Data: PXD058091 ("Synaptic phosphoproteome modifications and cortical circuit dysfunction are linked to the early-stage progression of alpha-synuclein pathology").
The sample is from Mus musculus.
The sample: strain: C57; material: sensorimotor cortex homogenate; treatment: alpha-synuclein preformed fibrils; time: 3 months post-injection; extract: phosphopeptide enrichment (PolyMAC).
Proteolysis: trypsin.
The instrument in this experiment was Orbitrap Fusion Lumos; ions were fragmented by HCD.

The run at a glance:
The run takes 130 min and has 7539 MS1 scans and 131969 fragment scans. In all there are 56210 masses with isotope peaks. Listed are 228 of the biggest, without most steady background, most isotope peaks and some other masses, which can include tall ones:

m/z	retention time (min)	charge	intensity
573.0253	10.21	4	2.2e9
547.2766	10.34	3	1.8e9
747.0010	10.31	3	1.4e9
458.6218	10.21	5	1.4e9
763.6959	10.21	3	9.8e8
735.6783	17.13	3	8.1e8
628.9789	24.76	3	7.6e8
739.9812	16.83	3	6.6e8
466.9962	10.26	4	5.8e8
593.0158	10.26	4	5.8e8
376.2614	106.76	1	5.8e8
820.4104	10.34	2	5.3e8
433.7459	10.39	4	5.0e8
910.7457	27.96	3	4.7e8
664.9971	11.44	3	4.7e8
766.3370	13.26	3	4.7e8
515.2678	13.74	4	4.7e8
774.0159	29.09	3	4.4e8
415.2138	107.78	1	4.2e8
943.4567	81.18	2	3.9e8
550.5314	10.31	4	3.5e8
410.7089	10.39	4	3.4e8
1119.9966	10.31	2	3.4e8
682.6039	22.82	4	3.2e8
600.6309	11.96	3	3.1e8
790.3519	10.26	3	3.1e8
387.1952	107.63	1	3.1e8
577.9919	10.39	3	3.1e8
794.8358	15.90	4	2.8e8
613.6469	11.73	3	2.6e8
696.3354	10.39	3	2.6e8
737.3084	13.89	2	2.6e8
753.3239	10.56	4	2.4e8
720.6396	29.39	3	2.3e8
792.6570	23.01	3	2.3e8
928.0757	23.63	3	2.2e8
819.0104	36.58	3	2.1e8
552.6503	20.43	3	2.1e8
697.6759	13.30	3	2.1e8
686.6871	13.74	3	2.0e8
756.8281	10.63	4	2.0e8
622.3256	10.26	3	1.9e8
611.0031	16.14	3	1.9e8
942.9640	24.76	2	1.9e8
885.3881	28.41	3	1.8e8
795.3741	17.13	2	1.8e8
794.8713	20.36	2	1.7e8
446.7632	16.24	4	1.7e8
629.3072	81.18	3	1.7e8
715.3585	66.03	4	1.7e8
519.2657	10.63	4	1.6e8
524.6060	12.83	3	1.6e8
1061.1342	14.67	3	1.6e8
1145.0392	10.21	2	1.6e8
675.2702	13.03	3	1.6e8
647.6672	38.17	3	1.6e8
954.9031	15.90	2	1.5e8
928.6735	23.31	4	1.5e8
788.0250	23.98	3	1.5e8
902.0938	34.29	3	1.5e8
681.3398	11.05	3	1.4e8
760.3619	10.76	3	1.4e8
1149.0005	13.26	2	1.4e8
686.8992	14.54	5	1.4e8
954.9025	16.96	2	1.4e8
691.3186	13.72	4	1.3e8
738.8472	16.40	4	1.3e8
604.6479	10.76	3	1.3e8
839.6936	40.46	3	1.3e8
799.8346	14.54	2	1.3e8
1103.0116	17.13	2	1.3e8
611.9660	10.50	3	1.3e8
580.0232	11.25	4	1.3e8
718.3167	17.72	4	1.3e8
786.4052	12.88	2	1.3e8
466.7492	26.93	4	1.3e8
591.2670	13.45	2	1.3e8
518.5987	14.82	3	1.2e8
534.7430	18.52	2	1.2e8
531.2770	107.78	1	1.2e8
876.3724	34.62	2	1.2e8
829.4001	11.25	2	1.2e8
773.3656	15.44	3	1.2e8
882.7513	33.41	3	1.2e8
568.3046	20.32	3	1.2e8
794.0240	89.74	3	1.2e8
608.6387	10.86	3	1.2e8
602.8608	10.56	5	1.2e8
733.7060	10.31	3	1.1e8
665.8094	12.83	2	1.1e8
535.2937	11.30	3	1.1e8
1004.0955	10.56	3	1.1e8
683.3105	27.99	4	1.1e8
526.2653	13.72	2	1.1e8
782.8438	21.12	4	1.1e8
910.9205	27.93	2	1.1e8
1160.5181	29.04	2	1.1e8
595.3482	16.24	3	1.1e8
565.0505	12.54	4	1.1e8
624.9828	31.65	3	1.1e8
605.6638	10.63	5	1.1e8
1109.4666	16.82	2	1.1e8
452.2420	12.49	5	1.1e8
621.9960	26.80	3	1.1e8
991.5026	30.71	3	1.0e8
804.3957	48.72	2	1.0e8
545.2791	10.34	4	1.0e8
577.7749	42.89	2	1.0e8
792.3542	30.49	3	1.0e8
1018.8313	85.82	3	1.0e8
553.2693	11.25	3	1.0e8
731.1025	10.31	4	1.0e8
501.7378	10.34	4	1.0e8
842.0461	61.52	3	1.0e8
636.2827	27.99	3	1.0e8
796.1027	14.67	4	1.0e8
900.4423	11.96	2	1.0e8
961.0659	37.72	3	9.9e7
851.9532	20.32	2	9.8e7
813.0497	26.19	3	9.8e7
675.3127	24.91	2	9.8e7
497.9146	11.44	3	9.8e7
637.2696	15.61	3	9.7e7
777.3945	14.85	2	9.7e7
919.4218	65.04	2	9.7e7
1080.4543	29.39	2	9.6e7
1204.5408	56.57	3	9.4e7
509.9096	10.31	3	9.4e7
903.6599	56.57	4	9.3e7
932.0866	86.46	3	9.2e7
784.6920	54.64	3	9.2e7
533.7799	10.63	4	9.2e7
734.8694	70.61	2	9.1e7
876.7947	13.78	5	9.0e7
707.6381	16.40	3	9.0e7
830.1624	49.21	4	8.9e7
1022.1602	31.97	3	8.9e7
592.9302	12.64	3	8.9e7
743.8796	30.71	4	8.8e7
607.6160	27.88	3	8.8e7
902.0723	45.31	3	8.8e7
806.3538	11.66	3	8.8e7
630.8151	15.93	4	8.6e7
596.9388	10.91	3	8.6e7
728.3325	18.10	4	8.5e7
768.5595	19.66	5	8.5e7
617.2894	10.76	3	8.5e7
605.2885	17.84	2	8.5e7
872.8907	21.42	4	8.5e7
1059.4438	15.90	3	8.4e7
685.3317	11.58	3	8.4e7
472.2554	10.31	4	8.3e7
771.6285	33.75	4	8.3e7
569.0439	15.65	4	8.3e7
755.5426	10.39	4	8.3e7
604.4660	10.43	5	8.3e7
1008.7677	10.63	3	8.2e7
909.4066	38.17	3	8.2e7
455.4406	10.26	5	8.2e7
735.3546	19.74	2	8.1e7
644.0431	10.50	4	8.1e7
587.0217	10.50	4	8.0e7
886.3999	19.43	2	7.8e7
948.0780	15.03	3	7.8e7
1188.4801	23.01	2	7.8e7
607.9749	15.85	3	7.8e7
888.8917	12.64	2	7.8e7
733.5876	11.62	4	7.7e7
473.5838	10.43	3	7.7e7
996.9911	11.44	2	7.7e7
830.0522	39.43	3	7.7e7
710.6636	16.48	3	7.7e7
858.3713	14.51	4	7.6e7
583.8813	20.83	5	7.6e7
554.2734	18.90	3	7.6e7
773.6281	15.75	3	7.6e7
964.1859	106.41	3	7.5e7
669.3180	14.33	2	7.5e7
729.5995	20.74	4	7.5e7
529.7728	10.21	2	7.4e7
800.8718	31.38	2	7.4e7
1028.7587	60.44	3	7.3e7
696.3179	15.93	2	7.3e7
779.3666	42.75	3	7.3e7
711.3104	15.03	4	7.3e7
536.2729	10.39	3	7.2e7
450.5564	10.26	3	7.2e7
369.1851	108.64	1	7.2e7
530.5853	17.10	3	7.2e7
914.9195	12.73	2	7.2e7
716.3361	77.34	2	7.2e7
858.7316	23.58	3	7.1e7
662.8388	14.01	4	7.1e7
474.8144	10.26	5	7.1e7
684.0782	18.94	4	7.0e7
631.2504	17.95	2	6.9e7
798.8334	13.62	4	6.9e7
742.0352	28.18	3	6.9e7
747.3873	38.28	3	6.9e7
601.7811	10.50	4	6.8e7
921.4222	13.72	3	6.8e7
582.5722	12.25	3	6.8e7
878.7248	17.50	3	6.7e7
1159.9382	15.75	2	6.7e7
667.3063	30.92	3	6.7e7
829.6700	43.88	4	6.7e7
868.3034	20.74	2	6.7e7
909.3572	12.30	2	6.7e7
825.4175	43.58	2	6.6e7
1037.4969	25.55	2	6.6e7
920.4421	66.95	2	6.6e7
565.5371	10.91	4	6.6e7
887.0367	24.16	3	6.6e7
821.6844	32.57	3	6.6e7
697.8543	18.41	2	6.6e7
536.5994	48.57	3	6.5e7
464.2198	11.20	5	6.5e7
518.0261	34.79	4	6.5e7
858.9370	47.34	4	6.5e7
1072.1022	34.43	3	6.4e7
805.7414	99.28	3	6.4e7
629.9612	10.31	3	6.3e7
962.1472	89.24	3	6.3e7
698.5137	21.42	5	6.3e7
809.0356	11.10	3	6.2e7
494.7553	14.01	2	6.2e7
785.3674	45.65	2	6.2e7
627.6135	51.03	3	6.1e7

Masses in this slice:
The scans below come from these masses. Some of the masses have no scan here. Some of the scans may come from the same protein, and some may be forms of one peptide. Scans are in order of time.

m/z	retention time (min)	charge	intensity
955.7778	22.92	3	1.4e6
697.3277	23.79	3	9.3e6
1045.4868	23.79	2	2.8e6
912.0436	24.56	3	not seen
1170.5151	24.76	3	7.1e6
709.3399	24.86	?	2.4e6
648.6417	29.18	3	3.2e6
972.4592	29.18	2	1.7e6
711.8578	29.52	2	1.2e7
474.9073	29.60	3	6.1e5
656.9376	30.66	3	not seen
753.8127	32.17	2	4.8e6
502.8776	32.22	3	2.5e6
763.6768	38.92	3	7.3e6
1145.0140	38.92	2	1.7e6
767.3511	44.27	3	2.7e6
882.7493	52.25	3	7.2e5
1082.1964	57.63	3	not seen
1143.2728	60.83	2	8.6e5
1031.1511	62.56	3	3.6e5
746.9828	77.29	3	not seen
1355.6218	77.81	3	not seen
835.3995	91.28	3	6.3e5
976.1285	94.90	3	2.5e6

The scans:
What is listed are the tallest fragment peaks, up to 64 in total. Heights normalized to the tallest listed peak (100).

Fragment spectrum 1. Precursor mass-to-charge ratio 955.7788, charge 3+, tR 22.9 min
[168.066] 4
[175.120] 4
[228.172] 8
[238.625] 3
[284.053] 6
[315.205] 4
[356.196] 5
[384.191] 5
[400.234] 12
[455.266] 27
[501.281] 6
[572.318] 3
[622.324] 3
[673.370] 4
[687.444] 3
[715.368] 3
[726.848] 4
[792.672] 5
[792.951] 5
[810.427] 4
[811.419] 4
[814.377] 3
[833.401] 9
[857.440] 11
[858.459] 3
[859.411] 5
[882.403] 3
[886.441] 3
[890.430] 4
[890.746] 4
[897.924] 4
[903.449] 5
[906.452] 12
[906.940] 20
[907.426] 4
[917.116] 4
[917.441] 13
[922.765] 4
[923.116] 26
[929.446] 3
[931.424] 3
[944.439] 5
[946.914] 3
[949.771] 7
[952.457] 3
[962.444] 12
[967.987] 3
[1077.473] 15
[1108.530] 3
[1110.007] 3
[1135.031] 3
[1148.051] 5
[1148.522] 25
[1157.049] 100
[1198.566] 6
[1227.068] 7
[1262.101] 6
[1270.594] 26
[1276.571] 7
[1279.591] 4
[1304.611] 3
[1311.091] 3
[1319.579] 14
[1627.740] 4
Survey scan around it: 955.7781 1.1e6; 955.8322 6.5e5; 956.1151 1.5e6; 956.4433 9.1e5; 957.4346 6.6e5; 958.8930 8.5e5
Fragment annotation: 175.120: y1+ | 400.234: y3+ | 501.281: y4+ | 572.318: y5+ | 673.370: y6+ | 833.401: y7+ | 962.444: y8+ | 1077.473: y9+ | 1148.522: y10+ | 1276.571: y11+ | 1108.530: y20++ | 1157.049: y21++ | 1319.579: y24++ | 228.172: b2+ | 315.205: b3+ | 903.449: b8+ | 622.324: b12++ | 859.411: b16++ | 952.457: b18++ | 944.439: y8-H2O+ | 1148.051: y21-H2O++ | 1198.566: y22-H3PO4++ | 1227.068: y23-H3PO4++ | 1270.594: y24-H3PO4++ | 1311.091: y24-NH3++ | 455.266: b5-H3PO4+ | 886.441: b8-NH3+ | 810.427: b16-H3PO4++ | 967.987: b19-H3PO4++ | 923.116: precursor-H3PO4+++ | 949.771: precursor-H2O+++
Likeliest peptide: VKSGT[Phospho]PPRPGSVTNMQADEC[Carbamidomethyl]TATPQR
How sure: confident
Protein: Serine/arginine repetitive matrix protein 2 (Srrm2, Q8BTI8)

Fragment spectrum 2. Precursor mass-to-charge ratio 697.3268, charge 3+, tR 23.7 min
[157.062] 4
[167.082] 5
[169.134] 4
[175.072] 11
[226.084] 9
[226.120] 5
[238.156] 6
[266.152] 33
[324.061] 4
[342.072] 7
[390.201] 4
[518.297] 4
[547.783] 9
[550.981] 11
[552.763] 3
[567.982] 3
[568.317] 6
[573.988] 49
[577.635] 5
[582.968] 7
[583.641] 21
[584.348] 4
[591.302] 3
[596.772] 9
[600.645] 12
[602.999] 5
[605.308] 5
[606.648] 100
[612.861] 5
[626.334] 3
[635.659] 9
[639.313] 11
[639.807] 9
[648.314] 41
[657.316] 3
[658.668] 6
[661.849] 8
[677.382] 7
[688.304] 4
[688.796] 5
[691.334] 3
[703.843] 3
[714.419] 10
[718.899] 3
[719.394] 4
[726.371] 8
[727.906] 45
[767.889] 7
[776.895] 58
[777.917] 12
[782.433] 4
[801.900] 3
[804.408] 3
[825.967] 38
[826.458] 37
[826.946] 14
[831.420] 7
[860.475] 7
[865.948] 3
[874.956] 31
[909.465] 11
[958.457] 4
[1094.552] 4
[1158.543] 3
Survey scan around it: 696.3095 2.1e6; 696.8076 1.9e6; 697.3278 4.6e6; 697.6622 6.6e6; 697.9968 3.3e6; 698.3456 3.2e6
Fragment annotation: 390.201: y3+ | 518.297: y4+ | 714.419: y6+ | 605.308: y10++ | 661.849: y11++ | 726.371: y12++ | 776.895: y13++ | 874.956: y15++ | 583.641: y15+++ | 958.457: y16++ | 175.072: b2+ | 342.072: b3+ | 612.861: y11-H3PO4++ | 677.382: y12-H3PO4++ | 727.906: y13-H3PO4++ | 767.889: y13-H2O++ | 825.967: y15-H3PO4++ | 865.948: y15-H2O++ | 909.465: y16-H3PO4++ | 157.062: b2-H2O+ | 324.061: b3-H2O+ | 596.772: b11-NH3++ | 801.900: b15-H3PO4++ | 568.317: int(PVKQD)
Likeliest peptide: SSS[Phospho]PVTELTARS[Phospho]PVKQDK
How sure: probable
Alternative assignments: SSS[Phospho]PVTELT[Phospho]ARSPVKQDK - unlikely
Positional isomers that this scan does not fully resolve.
Protein: Serine/arginine repetitive matrix protein 2 (Srrm2, Q8BTI8)

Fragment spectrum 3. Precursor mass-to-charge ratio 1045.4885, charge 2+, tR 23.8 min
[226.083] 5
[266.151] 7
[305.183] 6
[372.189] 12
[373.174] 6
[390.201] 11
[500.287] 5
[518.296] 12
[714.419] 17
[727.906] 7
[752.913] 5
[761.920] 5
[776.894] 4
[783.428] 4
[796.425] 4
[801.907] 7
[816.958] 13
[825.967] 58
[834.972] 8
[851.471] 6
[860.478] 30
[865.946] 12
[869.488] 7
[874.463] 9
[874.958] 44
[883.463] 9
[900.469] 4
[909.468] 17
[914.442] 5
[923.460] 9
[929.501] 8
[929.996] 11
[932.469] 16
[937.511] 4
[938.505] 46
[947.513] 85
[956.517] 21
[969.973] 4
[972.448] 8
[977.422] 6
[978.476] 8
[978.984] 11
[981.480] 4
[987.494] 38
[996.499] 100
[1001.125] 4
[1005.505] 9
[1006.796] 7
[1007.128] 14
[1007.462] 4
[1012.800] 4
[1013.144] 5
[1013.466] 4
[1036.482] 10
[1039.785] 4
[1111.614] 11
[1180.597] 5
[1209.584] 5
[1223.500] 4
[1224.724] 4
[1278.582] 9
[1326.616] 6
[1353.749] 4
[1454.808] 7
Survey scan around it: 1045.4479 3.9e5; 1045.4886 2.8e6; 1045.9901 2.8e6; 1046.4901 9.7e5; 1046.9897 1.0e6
Same neutral mass as scan 2, in a different charge state and at about the same time. Recurring here: scan 2's y3+, y4+, y6+, y13++ and y15++.
Fragment annotation: 390.201: y3+ | 518.296: y4+ | 714.419: y6+ | 776.894: y13++ | 874.958: y15++ | 372.189: y3-H2O+ | 373.174: y3-NH3+ | 500.287: y4-H2O+ | 1353.749: y12-H3PO4+ | 1454.808: y13-H3PO4+ | 727.906: y13-H3PO4++ | 825.967: y15-H3PO4++ | 865.946: y15-H2O++ | 909.468: y16-H3PO4++ | 1278.582: b12-H3PO4+ | 801.907: b15-H3PO4++ | 996.499: precursor-H3PO4++ | 1036.482: precursor-H2O++
Likeliest peptide: SSS[Phospho]PVTELTARS[Phospho]PVKQDK
How sure: probable
Protein: Serine/arginine repetitive matrix protein 2 (Srrm2, Q8BTI8)

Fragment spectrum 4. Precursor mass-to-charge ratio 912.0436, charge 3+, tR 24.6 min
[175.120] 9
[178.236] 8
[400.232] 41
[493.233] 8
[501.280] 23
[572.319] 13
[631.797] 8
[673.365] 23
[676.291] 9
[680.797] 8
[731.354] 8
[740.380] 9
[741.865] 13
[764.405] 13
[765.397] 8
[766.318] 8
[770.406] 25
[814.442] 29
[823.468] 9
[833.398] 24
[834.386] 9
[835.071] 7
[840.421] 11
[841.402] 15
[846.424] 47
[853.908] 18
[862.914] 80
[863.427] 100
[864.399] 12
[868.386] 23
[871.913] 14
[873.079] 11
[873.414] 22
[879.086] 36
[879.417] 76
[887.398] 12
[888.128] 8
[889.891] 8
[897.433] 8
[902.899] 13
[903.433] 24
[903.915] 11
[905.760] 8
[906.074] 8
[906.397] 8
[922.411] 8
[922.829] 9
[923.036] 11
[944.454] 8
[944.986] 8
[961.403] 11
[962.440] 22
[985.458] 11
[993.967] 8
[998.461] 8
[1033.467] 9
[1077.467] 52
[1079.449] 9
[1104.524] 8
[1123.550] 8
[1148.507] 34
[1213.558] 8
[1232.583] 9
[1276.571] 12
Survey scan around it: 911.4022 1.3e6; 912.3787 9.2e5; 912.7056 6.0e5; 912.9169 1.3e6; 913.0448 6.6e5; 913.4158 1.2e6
Fragment annotation: 175.120: y1+ | 400.232: y3+ | 501.280: y4+ | 572.319: y5+ | 673.365: y6+ | 833.398: y7+ | 962.440: y8+ | 1077.467: y9+ | 1148.507: y10+ | 1276.571: y11+ | 676.291: b6+ | 680.797: b13-H3PO4++
Likeliest peptide: SGT[Phospho]PPRPGS[Phospho]VTNM[Oxidation]QADEC[Carbamidomethyl]TATPQR
How sure: possible
Alternative assignments: S[Phospho]GT[Phospho]PPRPGSVTNM[Oxidation]QADEC[Carbamidomethyl]TATPQR - unlikely; S[Phospho]GTPPRPGS[Phospho]VTNM[Oxidation]QADEC[Carbamidomethyl]TATPQR - unlikely; SGT[Phospho]PPRPGSVT[Phospho]NM[Oxidation]QADEC[Carbamidomethyl]TATPQR - unlikely
Positional isomers that this scan does not fully resolve.
Protein: Serine/arginine repetitive matrix protein 2 (Srrm2, Q8BTI8)

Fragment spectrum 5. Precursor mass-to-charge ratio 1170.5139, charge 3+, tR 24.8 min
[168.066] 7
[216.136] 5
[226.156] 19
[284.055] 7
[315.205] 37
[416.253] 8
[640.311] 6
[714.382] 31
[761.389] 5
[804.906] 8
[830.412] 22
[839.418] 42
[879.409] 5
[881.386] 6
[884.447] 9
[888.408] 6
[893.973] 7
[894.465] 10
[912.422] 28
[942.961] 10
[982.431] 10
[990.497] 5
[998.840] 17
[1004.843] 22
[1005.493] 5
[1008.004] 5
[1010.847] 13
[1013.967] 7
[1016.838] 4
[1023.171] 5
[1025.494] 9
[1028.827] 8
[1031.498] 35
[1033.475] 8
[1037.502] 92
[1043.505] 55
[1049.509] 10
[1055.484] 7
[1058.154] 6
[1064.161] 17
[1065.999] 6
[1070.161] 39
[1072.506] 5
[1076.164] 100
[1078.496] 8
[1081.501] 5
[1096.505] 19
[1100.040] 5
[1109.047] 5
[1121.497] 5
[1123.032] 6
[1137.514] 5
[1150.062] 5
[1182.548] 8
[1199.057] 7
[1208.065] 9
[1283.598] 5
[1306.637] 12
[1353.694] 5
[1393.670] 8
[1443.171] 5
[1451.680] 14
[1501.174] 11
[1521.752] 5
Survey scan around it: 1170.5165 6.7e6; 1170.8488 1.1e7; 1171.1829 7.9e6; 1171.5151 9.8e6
Fragment annotation: no assignments
Likeliest peptide: unassigned

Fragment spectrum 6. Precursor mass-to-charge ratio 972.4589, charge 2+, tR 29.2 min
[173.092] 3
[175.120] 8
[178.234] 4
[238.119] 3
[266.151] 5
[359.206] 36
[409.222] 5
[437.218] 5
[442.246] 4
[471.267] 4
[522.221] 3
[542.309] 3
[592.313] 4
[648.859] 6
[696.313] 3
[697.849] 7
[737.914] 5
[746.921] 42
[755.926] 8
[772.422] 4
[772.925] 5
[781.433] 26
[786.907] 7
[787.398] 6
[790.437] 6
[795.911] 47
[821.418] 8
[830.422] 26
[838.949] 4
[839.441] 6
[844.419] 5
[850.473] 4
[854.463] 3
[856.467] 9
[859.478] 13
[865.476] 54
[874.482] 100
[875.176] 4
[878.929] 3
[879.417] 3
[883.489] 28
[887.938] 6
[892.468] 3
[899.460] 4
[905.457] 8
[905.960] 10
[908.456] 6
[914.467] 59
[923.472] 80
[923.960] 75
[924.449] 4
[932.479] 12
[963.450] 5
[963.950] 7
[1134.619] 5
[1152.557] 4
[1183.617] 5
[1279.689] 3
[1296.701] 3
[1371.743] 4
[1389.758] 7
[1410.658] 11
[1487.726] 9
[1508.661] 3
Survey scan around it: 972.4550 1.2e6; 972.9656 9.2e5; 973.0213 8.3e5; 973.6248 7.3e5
Fragment annotation: 175.120: y1+ | 359.206: y3+ | 696.313: y5+ | 1152.557: y9+ | 697.849: y11++ | 795.911: y13++ | 879.417: y14++ | 442.246: y4-H3PO4+ | 522.221: y4-H2O+ | 854.463: y7-H3PO4+ | 1183.617: y10-H3PO4+ | 592.313: y10-H3PO4++ | 1296.701: y11-H3PO4+ | 648.859: y11-H3PO4++ | 746.921: y13-H3PO4++ | 786.907: y13-H2O++ | 787.398: y13-NH3++ | 830.422: y14-H3PO4++ | 1487.726: b13-H3PO4+ | 923.472: precursor-H3PO4++ | 963.450: precursor-H2O++ | 963.950: precursor-NH3++
Likeliest peptide: VSS[Phospho]PVLETVQQRT[Phospho]PSR
How sure: confident
Protein: Serine/arginine repetitive matrix protein 2 (Srrm2, Q8BTI8)

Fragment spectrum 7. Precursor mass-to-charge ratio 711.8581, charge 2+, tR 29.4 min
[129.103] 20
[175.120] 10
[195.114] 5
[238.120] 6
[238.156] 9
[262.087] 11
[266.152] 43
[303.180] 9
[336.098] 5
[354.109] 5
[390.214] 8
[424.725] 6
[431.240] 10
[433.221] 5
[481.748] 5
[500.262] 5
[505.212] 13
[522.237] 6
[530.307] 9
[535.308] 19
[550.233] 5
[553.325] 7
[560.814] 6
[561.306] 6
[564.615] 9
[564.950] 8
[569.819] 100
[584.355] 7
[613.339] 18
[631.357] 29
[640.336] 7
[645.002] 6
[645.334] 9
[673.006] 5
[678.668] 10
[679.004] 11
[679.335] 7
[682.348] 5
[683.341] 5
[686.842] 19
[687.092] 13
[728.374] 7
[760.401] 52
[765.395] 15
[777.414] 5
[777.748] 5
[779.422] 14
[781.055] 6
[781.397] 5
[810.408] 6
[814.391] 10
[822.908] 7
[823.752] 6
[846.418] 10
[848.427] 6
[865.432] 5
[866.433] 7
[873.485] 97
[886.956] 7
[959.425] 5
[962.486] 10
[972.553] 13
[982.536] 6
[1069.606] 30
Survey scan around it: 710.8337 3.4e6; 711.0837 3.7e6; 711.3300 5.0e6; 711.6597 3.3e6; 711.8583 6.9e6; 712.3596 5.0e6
Relative to scan 6, the neutral mass is about 521.20 Da lighter. Shared peaks include that scan's y1+. Moved by the same mass, divided by the ion's charge: that scan's y9+ to 631.357 (y5+ here), y13++ to 535.308 (y9++ here).
Fragment annotation: 175.120: y1+ | 303.180: y2+ | 431.240: y3+ | 530.307: y4+ | 631.357: y5+ | 760.401: y6+ | 873.485: y7+ | 972.553: y8+ | 1069.606: y9+ | 535.308: y9++ | 354.109: b3+ | 550.233: b5+ | 569.819: y10-H3PO4++ | 336.098: b3-H2O+ | 522.237: a5+
Likeliest peptide: VSS[Phospho]PVLETVQQR
How sure: probable
Protein: Serine/arginine repetitive matrix protein 2 (Srrm2, Q8BTI8)

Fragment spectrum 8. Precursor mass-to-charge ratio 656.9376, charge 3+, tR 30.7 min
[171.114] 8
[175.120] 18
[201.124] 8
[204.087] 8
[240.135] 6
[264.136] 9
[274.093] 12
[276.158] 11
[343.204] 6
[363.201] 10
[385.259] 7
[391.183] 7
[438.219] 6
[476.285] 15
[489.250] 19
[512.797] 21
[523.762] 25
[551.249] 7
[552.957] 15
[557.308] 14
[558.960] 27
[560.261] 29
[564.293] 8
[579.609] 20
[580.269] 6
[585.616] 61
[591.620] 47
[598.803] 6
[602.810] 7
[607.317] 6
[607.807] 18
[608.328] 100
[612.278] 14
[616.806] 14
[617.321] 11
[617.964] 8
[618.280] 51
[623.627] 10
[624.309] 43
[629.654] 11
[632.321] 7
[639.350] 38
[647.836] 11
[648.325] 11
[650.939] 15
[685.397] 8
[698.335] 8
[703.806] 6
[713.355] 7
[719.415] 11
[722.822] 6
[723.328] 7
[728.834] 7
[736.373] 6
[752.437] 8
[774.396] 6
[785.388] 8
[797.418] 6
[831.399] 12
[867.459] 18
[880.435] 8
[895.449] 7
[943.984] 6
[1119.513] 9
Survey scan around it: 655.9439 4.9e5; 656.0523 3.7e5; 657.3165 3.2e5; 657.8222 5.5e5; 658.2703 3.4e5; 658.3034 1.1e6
Fragment annotation: 175.120: y1+ | 385.259: y3+ | 557.308: y5+ | 685.397: y6+ | 343.204: y6++ | 512.797: y9++ | 650.939: precursor-H2O+++
Likeliest peptide: ERSS[Phospho]S[Phospho]AS[Phospho]PELKDGLPR
How sure: unlikely
Alternative assignments: ERS[Phospho]S[Phospho]SAS[Phospho]PELKDGLPR - unlikely; ERS[Phospho]SS[Phospho]AS[Phospho]PELKDGLPR - unlikely
Positional isomers that this scan does not fully resolve.
Protein: Serine/arginine repetitive matrix protein 2 (Srrm2, Q8BTI8), if the peptide is right

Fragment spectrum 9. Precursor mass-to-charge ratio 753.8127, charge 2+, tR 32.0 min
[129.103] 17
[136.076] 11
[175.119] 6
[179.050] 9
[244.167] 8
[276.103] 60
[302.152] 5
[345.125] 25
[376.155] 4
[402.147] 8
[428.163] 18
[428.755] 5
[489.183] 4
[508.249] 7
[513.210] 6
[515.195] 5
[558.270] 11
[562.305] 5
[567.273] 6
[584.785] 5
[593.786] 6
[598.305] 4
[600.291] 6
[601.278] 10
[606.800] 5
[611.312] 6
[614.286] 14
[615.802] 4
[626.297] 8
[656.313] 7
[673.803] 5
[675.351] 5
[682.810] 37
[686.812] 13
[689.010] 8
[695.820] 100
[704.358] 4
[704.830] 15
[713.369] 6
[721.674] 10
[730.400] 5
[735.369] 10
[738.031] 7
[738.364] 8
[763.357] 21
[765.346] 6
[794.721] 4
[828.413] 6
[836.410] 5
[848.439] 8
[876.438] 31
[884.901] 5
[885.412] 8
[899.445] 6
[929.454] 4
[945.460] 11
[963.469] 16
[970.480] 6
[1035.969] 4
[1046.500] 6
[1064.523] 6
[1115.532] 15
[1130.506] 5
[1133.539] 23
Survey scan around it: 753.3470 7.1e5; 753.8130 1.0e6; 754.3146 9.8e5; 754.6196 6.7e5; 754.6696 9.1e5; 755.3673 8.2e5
Fragment annotation: 179.050: y1+ | 276.103: y2+ | 376.155: b3+ | 513.210: b4+ | 626.297: b5+ | 763.357: b6+ | 876.438: b7+ | 963.469: b8+ | 1064.523: b9+ | 345.125: y3-H3PO4+ | 945.460: b8-H2O+ | 1133.539: b10-H3PO4+ | 567.273: b10-H3PO4++ | 615.802: b11-H3PO4++ | 598.305: a5+ | 704.830: precursor-H3PO4++ | 600.291: int(PDHLH) | 136.076: imm. Y
Likeliest peptide: YPDHLHISTS[Phospho]PC[Carbamidomethyl]
How sure: confident
Protein: Voltage-dependent calcium channel gamma-7 subunit (Cacng7, P62956)

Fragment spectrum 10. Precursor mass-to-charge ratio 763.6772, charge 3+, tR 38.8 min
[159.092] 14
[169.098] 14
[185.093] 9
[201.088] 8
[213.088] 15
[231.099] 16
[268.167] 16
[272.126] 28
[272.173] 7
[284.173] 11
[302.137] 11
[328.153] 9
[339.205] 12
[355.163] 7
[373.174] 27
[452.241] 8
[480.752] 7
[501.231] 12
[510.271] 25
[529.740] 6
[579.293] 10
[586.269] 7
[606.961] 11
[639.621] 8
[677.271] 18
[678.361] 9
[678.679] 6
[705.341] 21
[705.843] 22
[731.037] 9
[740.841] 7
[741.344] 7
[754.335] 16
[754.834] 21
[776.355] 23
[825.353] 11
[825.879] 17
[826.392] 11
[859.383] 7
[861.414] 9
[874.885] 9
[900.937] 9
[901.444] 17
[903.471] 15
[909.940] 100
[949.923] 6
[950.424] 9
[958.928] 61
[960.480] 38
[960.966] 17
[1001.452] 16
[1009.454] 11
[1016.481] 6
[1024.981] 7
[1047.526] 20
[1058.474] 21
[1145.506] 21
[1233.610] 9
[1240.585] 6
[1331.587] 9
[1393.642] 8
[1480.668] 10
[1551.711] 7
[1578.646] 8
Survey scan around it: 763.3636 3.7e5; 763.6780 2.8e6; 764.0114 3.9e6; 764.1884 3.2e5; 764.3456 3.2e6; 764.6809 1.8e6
Fragment annotation: 284.173: y2+ | 510.271: y4+ | 677.271: y5+ | 1001.452: y8+ | 501.231: y8++ | 1058.474: y9+ | 529.740: y9++ | 1145.506: y10+ | 1331.587: y11+ | 1578.646: y13+ | 825.353: y14++ | 874.885: y15++ | 958.928: y17++ | 1009.454: y18++ | 272.126: b3+ | 373.174: b4+ | 579.293: y5-H3PO4+ | 678.361: y6-H3PO4+ | 903.471: y8-H3PO4+ | 452.241: y8-H3PO4++ | 480.752: y9-H3PO4++ | 1047.526: y10-H3PO4+ | 1233.610: y11-H3PO4+ | 1393.642: y12-H3PO4+ | 1480.668: y13-H3PO4+ | 740.841: y13-H3PO4++ | 1551.711: y14-H3PO4+ | 776.355: y14-H3PO4++ | 861.414: y16-H3PO4++ | 909.940: y17-H3PO4++ | 949.923: y17-H2O++ | 1024.981: y19-H3PO4++ | 355.163: b4-H2O+ | 169.098: int(PA) | 201.088: int(AE) | 213.088: int(ET-H2O) | 231.099: int(ET) | 268.167: int(PAV) | 302.137: int(AET) | 328.153: int(ETP) | 339.205: int(PAVA) | 586.269: int(PAVASC[Carbamidomethyl]) | 159.092: imm. W | 741.344: y13-H3PO4++ isotope | 950.424: y17-H2O++ isotope
Likeliest peptide: AAETPAVASC[Carbamidomethyl]WSGPQVS[Phospho]PEHK
How sure: confident
Protein: Serine/arginine repetitive matrix protein 2 (Srrm2, Q8BTI8)

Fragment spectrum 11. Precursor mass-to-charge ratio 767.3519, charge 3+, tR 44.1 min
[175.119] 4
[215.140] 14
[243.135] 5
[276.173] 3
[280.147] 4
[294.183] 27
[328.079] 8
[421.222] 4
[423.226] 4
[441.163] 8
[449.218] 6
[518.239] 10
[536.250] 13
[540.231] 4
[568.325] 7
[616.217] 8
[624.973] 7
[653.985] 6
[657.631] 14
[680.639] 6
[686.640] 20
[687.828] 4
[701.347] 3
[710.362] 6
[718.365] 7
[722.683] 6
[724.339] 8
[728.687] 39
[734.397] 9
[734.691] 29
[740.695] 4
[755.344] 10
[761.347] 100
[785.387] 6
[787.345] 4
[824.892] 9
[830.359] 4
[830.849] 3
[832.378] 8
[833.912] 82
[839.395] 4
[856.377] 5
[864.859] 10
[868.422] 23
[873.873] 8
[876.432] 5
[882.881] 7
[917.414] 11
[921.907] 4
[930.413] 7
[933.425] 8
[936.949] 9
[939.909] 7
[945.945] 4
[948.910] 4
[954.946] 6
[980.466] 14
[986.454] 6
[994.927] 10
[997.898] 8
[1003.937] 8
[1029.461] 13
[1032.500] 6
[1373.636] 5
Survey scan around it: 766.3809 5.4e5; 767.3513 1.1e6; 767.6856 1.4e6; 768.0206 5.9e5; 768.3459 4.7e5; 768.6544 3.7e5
Fragment annotation: 294.183: y2+ | 423.226: y3+ | 785.387: y13++ | 833.912: y14++ | 917.414: y15++ | 657.631: y16+++ | 1029.461: y17++ | 686.640: y17+++ | 724.339: y18+++ | 243.135: b2+ | 1003.937: b17++ | 276.173: y2-H2O+ | 868.422: y15-H3PO4++ | 936.949: y16-H3PO4++ | 980.466: y17-H3PO4++ | 449.218: b4-H2O+ | 536.250: b5-H3PO4+ | 616.217: b5-H2O+ | 830.849: b14-NH3++ | 873.873: b15-H2O++ | 930.413: b16-H2O++ | 954.946: b17-H3PO4++ | 994.927: b17-H2O++ | 215.140: a2+ | 734.691: precursor-H3PO4+++ | 761.347: precursor-H2O+++
Likeliest peptide: ELSHS[Phospho]PPRENSFESSLEFK
How sure: confident
Protein: Serine/arginine repetitive matrix protein 2 (Srrm2, Q8BTI8)

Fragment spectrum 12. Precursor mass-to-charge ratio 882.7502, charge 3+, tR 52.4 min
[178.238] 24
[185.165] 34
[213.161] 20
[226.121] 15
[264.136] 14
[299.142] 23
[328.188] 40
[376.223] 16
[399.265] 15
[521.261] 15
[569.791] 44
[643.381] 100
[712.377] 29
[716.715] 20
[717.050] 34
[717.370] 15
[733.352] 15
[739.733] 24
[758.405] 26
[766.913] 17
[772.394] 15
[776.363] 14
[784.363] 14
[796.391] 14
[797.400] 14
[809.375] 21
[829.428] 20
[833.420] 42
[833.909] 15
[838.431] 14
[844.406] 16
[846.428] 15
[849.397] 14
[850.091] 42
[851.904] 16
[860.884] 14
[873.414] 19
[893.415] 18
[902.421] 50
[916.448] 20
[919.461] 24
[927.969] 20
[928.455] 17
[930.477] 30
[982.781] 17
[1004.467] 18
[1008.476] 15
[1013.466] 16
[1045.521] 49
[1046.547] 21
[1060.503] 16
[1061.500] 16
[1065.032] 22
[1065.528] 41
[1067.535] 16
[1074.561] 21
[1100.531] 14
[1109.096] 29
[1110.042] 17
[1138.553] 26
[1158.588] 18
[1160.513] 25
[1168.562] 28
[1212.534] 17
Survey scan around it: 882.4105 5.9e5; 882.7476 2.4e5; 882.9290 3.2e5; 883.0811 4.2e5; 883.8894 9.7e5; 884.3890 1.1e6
Fragment annotation: 376.223: y4+ | 643.381: y7+ | 758.405: y8+ | 930.477: y10+ | 1045.521: y11+ | 1158.588: y12+ | 213.161: b2+ | 328.188: b3+ | 829.428: b7+ | 1004.467: y19-H3PO4++ | 809.375: b14-H3PO4++ | 185.165: a2+
Likeliest peptide: LVDVIC[Carbamidomethyl]EKM[Oxidation]S[Phospho]ESLDTADPAVTGAK as its M+1 isotope
How sure: possible
Alternative assignments: LVDVIC[Carbamidomethyl]EKM[Oxidation]SES[Phospho]LDTADPAVTGAK as its M+1 isotope - unlikely
Positional isomers that this scan does not fully resolve.
Protein: Ras-related protein Rab-3A (Rab3a, P63011)

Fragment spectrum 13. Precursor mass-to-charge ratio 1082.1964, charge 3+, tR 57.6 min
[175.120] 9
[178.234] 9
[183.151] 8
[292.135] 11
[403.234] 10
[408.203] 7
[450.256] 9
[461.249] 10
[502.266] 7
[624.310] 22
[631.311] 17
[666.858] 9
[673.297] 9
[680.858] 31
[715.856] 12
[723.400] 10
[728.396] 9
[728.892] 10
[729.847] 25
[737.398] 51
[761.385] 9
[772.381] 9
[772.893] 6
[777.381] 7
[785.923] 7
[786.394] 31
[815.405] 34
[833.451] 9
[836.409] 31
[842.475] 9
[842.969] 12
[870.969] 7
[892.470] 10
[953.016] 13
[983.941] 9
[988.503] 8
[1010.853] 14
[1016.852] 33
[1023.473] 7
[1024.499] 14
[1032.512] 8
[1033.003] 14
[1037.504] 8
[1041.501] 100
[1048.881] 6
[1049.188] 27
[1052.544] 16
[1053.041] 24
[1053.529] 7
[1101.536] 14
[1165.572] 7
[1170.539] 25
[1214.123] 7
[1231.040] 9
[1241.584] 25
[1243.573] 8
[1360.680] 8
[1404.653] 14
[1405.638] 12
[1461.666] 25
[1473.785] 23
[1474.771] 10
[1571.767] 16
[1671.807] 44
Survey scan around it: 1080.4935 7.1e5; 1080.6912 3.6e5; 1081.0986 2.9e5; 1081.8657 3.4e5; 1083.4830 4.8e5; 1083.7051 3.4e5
Fragment annotation: no assignments
Likeliest peptide: no reliable match

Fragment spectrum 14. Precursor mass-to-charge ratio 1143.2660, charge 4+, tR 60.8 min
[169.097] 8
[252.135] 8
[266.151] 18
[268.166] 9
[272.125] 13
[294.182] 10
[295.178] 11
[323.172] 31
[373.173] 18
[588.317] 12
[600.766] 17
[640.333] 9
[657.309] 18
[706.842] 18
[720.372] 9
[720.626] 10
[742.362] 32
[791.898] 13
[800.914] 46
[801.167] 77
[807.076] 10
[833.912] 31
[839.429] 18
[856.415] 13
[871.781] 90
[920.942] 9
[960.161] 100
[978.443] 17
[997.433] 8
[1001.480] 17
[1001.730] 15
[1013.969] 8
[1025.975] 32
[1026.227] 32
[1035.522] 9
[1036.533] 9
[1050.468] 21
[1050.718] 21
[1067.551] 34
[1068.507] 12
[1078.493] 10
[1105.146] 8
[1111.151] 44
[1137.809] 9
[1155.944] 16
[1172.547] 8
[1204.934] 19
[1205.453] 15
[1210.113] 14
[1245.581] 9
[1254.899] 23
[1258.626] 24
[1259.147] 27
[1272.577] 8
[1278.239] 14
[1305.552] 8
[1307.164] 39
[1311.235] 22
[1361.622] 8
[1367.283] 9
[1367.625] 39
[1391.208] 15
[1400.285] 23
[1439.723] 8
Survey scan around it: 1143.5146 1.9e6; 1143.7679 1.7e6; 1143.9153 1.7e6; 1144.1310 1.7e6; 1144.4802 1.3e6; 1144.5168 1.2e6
Fragment annotation: 294.182: y2+ | 833.912: y14++ | 272.125: b3+ | 373.173: b4+ | 640.333: b7+
Likeliest peptide: AAETPAVASC[Carbamidomethyl]WSGPQVS[Phospho]PEHKELSHS[Phospho]PPRENSFESSLEFK
How sure: unlikely
Alternative assignments: AAETPAVAS[Phospho]C[Carbamidomethyl]WSGPQVSPEHKELSHS[Phospho]PPRENSFESSLEFK - unlikely; AAETPAVAS[Phospho]C[Carbamidomethyl]WSGPQVS[Phospho]PEHKELSHSPPRENSFESSLEFK - unlikely; AAETPAVASC[Carbamidomethyl]WSGPQVS[Phospho]PEHKELS[Phospho]HSPPRENSFESSLEFK - unlikely
Positional isomers that this scan does not fully resolve.
Protein: Serine/arginine repetitive matrix protein 2 (Srrm2, Q8BTI8), if the peptide is right

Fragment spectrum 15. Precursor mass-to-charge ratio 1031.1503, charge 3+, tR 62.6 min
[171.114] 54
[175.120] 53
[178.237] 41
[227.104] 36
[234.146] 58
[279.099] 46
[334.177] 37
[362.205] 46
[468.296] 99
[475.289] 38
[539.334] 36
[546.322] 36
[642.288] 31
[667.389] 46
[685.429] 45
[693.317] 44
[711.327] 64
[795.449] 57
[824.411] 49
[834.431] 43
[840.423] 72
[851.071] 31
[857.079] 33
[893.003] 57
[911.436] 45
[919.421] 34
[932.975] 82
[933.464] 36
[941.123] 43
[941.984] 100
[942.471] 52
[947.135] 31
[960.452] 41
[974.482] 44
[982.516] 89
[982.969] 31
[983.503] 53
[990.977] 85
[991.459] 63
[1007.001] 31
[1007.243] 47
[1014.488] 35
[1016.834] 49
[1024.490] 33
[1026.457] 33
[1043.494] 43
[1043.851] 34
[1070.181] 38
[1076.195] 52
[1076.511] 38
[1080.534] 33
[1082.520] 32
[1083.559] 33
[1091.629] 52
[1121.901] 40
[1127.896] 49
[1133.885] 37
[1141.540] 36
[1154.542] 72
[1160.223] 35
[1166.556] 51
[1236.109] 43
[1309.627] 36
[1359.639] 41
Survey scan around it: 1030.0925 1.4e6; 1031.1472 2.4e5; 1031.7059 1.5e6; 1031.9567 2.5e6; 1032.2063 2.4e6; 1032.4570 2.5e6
Fragment annotation: 234.146: y2+ | 362.205: y3+ | 475.289: y4+ | 685.429: y6+ | 1080.534: y9+ | 990.977: y17++ | 711.327: b6+ | 941.984: y17-H3PO4++ | 1076.511: y19-NH3++ | 693.317: b6-H2O+
Likeliest peptide: GHTQTWPDTSSPEVMQTQVES[Phospho]PLLQSK
How sure: probable
Protein: Serine/arginine repetitive matrix protein 2 (Srrm2, Q8BTI8)

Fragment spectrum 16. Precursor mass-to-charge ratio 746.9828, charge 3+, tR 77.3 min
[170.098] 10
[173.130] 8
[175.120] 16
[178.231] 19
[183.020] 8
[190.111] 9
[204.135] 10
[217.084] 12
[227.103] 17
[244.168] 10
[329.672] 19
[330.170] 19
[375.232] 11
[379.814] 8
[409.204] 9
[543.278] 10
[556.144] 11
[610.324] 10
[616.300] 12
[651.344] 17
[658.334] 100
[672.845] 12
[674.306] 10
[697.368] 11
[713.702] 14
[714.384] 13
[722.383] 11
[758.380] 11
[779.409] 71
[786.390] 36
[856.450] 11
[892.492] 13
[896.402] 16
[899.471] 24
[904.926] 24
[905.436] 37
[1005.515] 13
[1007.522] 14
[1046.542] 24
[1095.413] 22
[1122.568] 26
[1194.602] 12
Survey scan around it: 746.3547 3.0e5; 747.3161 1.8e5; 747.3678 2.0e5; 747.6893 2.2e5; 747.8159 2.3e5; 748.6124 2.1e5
Fragment annotation: 175.120: y1+ | 658.334: y5+ | 329.672: y5++ | 786.390: y6+ | 899.471: y7+ | 1046.542: y8+ | 556.144: b4+ | 543.278: y4-H2O+ | 1095.413: b10-H3PO4+
Likeliest peptide: LS[Phospho]DC[Carbamidomethyl]SDYSGQFLQPEAWR
How sure: possible
Alternative assignments: LSDC[Carbamidomethyl]SDYS[Phospho]GQFLQPEAWR - unlikely; LSDC[Carbamidomethyl]S[Phospho]DYSGQFLQPEAWR - unlikely
Positional isomers that this scan does not fully resolve.
Protein: Voltage-dependent calcium channel gamma-7 subunit (Cacng7, P62956)

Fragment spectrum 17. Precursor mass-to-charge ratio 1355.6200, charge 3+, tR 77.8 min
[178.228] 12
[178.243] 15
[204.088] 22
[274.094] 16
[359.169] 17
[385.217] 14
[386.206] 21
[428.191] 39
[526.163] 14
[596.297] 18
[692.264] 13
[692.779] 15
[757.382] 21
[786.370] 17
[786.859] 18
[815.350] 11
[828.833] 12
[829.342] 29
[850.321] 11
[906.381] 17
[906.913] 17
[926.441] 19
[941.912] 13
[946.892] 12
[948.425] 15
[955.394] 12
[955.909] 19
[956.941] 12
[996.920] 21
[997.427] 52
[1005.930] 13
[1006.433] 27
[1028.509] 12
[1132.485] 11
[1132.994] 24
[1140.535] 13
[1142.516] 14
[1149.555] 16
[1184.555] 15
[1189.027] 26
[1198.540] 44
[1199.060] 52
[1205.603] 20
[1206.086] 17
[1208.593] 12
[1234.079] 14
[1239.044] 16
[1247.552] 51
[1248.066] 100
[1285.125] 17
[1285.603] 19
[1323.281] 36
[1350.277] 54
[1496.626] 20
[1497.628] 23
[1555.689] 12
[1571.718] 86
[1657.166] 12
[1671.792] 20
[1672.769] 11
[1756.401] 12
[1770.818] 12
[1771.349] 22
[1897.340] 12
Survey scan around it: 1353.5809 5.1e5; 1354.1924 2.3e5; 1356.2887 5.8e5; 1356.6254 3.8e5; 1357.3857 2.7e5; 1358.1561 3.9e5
Fragment annotation: 1571.718: y14+ | 786.370: y14++ | 1285.125: y24++ | 359.169: b3+ | 526.163: b4+ | 692.264: b13++ | 1496.626: b14+ | 828.833: b15++ | 955.394: b18++ | 1005.930: b19++ | 1247.552: b24++ | 386.206: y3-NH3+ | 1184.555: y10-NH3+ | 428.191: b4-H3PO4+ | 850.321: b8-H2O+ | 946.892: b18-NH3++ | 956.941: b19-H3PO4++ | 996.920: b19-H2O++ | 997.427: b19-NH3++ | 1132.485: b22-H2O++ | 1189.027: b23-H2O++ | 1239.044: b24-NH3++ | 1006.433: b19++ isotope | 1132.994: b22-H2O++ isotope | 1497.628: b14+ isotope
Likeliest peptide: SRDS[Phospho]PTGSSGSFHLC[Carbamidomethyl]PGVTPSSIVPGESC[Carbamidomethyl]FSASFVQQK
How sure: possible
Alternative assignments: S[Phospho]RDSPTGSSGSFHLC[Carbamidomethyl]PGVTPSSIVPGESC[Carbamidomethyl]FSASFVQQK - unlikely
Positional isomers that this scan does not fully resolve.
Protein: Serine/arginine repetitive matrix protein 2 (Srrm2, Q8BTI8), if the peptide is right

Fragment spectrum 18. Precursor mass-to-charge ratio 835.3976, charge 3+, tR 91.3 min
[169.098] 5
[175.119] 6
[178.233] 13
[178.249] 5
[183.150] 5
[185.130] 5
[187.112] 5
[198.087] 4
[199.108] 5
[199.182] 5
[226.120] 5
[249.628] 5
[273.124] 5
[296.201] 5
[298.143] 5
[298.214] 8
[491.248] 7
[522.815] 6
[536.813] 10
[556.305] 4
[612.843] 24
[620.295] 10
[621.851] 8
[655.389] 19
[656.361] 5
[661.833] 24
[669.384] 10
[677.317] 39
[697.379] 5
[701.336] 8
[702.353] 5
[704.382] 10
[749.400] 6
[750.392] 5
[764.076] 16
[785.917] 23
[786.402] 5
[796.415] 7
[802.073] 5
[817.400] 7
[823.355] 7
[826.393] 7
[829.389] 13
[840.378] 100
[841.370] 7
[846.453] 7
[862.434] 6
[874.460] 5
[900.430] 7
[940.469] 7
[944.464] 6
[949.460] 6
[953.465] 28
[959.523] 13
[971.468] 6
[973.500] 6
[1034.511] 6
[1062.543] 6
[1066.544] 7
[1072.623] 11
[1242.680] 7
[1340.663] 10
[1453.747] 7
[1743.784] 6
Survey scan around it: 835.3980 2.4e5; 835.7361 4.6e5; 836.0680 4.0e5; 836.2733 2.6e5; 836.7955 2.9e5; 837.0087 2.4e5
Fragment annotation: 491.248: y4+ | 620.295: y5+ | 677.317: y6+ | 840.378: y7+ | 953.465: y8+ | 1066.544: y9+ | 185.130: b2+ | 298.214: b3+ | 823.355: y7-NH3+ | 959.523: b9-H3PO4+ | 1072.623: b10-H3PO4+ | 536.813: b10-H3PO4++ | 1340.663: b12-H3PO4+ | 1453.747: b13-H3PO4+ | 829.389: precursor-H2O+++
Likeliest peptide: LALLIHNDS[Phospho]LTS[Phospho]LIYGEQSEK
How sure: possible
Alternative assignments: LALLIHNDS[Phospho]LT[Phospho]SLIYGEQSEK - possible
Positional isomers that this scan does not fully resolve.
Protein: Osmosensitive cation channel TMEM63C (Tmem63c, Q8CBX0)

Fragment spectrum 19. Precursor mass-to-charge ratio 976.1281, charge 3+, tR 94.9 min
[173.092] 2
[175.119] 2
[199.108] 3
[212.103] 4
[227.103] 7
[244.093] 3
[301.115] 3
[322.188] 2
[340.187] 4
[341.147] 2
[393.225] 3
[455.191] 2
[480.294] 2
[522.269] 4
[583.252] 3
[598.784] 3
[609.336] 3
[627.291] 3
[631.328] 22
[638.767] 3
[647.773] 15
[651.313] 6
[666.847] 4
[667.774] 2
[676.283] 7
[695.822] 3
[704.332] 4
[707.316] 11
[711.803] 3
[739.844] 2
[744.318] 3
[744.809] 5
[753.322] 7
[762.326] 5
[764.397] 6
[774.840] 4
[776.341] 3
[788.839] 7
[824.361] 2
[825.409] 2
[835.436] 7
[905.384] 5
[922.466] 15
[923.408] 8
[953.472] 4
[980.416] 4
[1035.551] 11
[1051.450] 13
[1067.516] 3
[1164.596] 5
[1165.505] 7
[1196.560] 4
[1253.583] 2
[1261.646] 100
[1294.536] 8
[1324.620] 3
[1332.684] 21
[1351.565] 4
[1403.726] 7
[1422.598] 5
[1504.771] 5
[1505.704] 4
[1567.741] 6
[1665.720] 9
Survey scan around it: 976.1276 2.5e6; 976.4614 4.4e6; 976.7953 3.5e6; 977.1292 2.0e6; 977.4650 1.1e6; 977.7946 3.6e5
Fragment annotation: 175.119: y1+ | 1253.583: y8+ | 627.291: y8++ | 1261.646: b12+ | 631.328: b12++ | 1332.684: b13+ | 666.847: b13++ | 824.361: y12-H2O++
Likeliest peptide: SHPLM[Oxidation]DSAVPPIADEPWFT[Phospho]KT[Phospho]RVR
How sure: unlikely
Alternative assignments: S[Phospho]HPLM[Oxidation]DS[Phospho]AVPPIADEPWFTKTRVR - unlikely; S[Phospho]HPLM[Oxidation]DSAVPPIADEPWFTKT[Phospho]RVR - unlikely; S[Phospho]HPLM[Oxidation]DSAVPPIADEPWFT[Phospho]KTRVR - unlikely
Positional isomers that this scan does not fully resolve.
Protein: Semaphorin-6D (Sema6d, Q76KF0), if the peptide is right

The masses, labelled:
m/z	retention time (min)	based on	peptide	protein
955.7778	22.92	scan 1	VKSGT[Phospho]PPRPGSVTNMQADEC[Carbamidomethyl]TATPQR	Srrm2
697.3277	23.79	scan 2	SSS[Phospho]PVTELTARS[Phospho]PVKQDK (site uncertain)	Srrm2
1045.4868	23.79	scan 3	SSS[Phospho]PVTELTARS[Phospho]PVKQDK	Srrm2
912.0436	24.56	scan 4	SGT[Phospho]PPRPGS[Phospho]VTNM[Oxidation]QADEC[Carbamidomethyl]TATPQR (site uncertain)	Srrm2
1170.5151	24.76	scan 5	not assigned	-
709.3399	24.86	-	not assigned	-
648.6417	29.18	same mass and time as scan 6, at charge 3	VSS[Phospho]PVLETVQQRT[Phospho]PSR	Srrm2
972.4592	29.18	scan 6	VSS[Phospho]PVLETVQQRT[Phospho]PSR	Srrm2
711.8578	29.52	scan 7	VSS[Phospho]PVLETVQQR	Srrm2
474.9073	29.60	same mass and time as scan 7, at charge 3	VSS[Phospho]PVLETVQQR	Srrm2
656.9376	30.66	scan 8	ERSS[Phospho]S[Phospho]AS[Phospho]PELKDGLPR (only a guess)	Srrm2, if the peptide is right
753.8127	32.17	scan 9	YPDHLHISTS[Phospho]PC[Carbamidomethyl]	Cacng7
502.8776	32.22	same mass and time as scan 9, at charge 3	YPDHLHISTS[Phospho]PC[Carbamidomethyl]	Cacng7
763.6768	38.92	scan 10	AAETPAVASC[Carbamidomethyl]WSGPQVS[Phospho]PEHK	Srrm2
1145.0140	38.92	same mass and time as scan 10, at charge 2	AAETPAVASC[Carbamidomethyl]WSGPQVS[Phospho]PEHK	Srrm2
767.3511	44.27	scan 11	ELSHS[Phospho]PPRENSFESSLEFK	Srrm2
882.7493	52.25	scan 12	LVDVIC[Carbamidomethyl]EKM[Oxidation]S[Phospho]ESLDTADPAVTGAK as its M+1 isotope (site uncertain)	Rab3a
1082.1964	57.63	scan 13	not assigned	-
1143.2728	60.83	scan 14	AAETPAVASC[Carbamidomethyl]WSGPQVS[Phospho]PEHKELSHS[Phospho]PPRENSFESSLEFK (only a guess)	Srrm2, if the peptide is right
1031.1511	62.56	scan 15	GHTQTWPDTSSPEVMQTQVES[Phospho]PLLQSK	Srrm2
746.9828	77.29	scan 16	LS[Phospho]DC[Carbamidomethyl]SDYSGQFLQPEAWR (site uncertain)	Cacng7
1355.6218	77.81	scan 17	SRDS[Phospho]PTGSSGSFHLC[Carbamidomethyl]PGVTPSSIVPGESC[Carbamidomethyl]FSASFVQQK (uncertain)	Srrm2, if the peptide is right
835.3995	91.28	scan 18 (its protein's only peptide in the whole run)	LALLIHNDS[Phospho]LTS[Phospho]LIYGEQSEK (site uncertain)	Tmem63c (rests on one peptide)
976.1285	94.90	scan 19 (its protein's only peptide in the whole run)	SHPLM[Oxidation]DSAVPPIADEPWFT[Phospho]KT[Phospho]RVR (only a guess)	Sema6d, if the peptide is right (rests on one peptide)

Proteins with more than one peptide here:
- Scans 1, 2, 3, 4, 6, 7, 10, 11 and 15: 8 peptides of Serine/arginine repetitive matrix protein 2 (Srrm2, Q8BTI8). These scans cover residues 819-844, 1028-1054, 1066-1083, 1253-1292 and 1358-1373 of its 2703 residues. Scans 8, 14 and 17 may belong here too.
- Scans 9 and 16: 2 peptides of Voltage-dependent calcium channel gamma-7 subunit (Cacng7, P62956). These scans cover residues 221-238 and 264-275 of its 275 residues.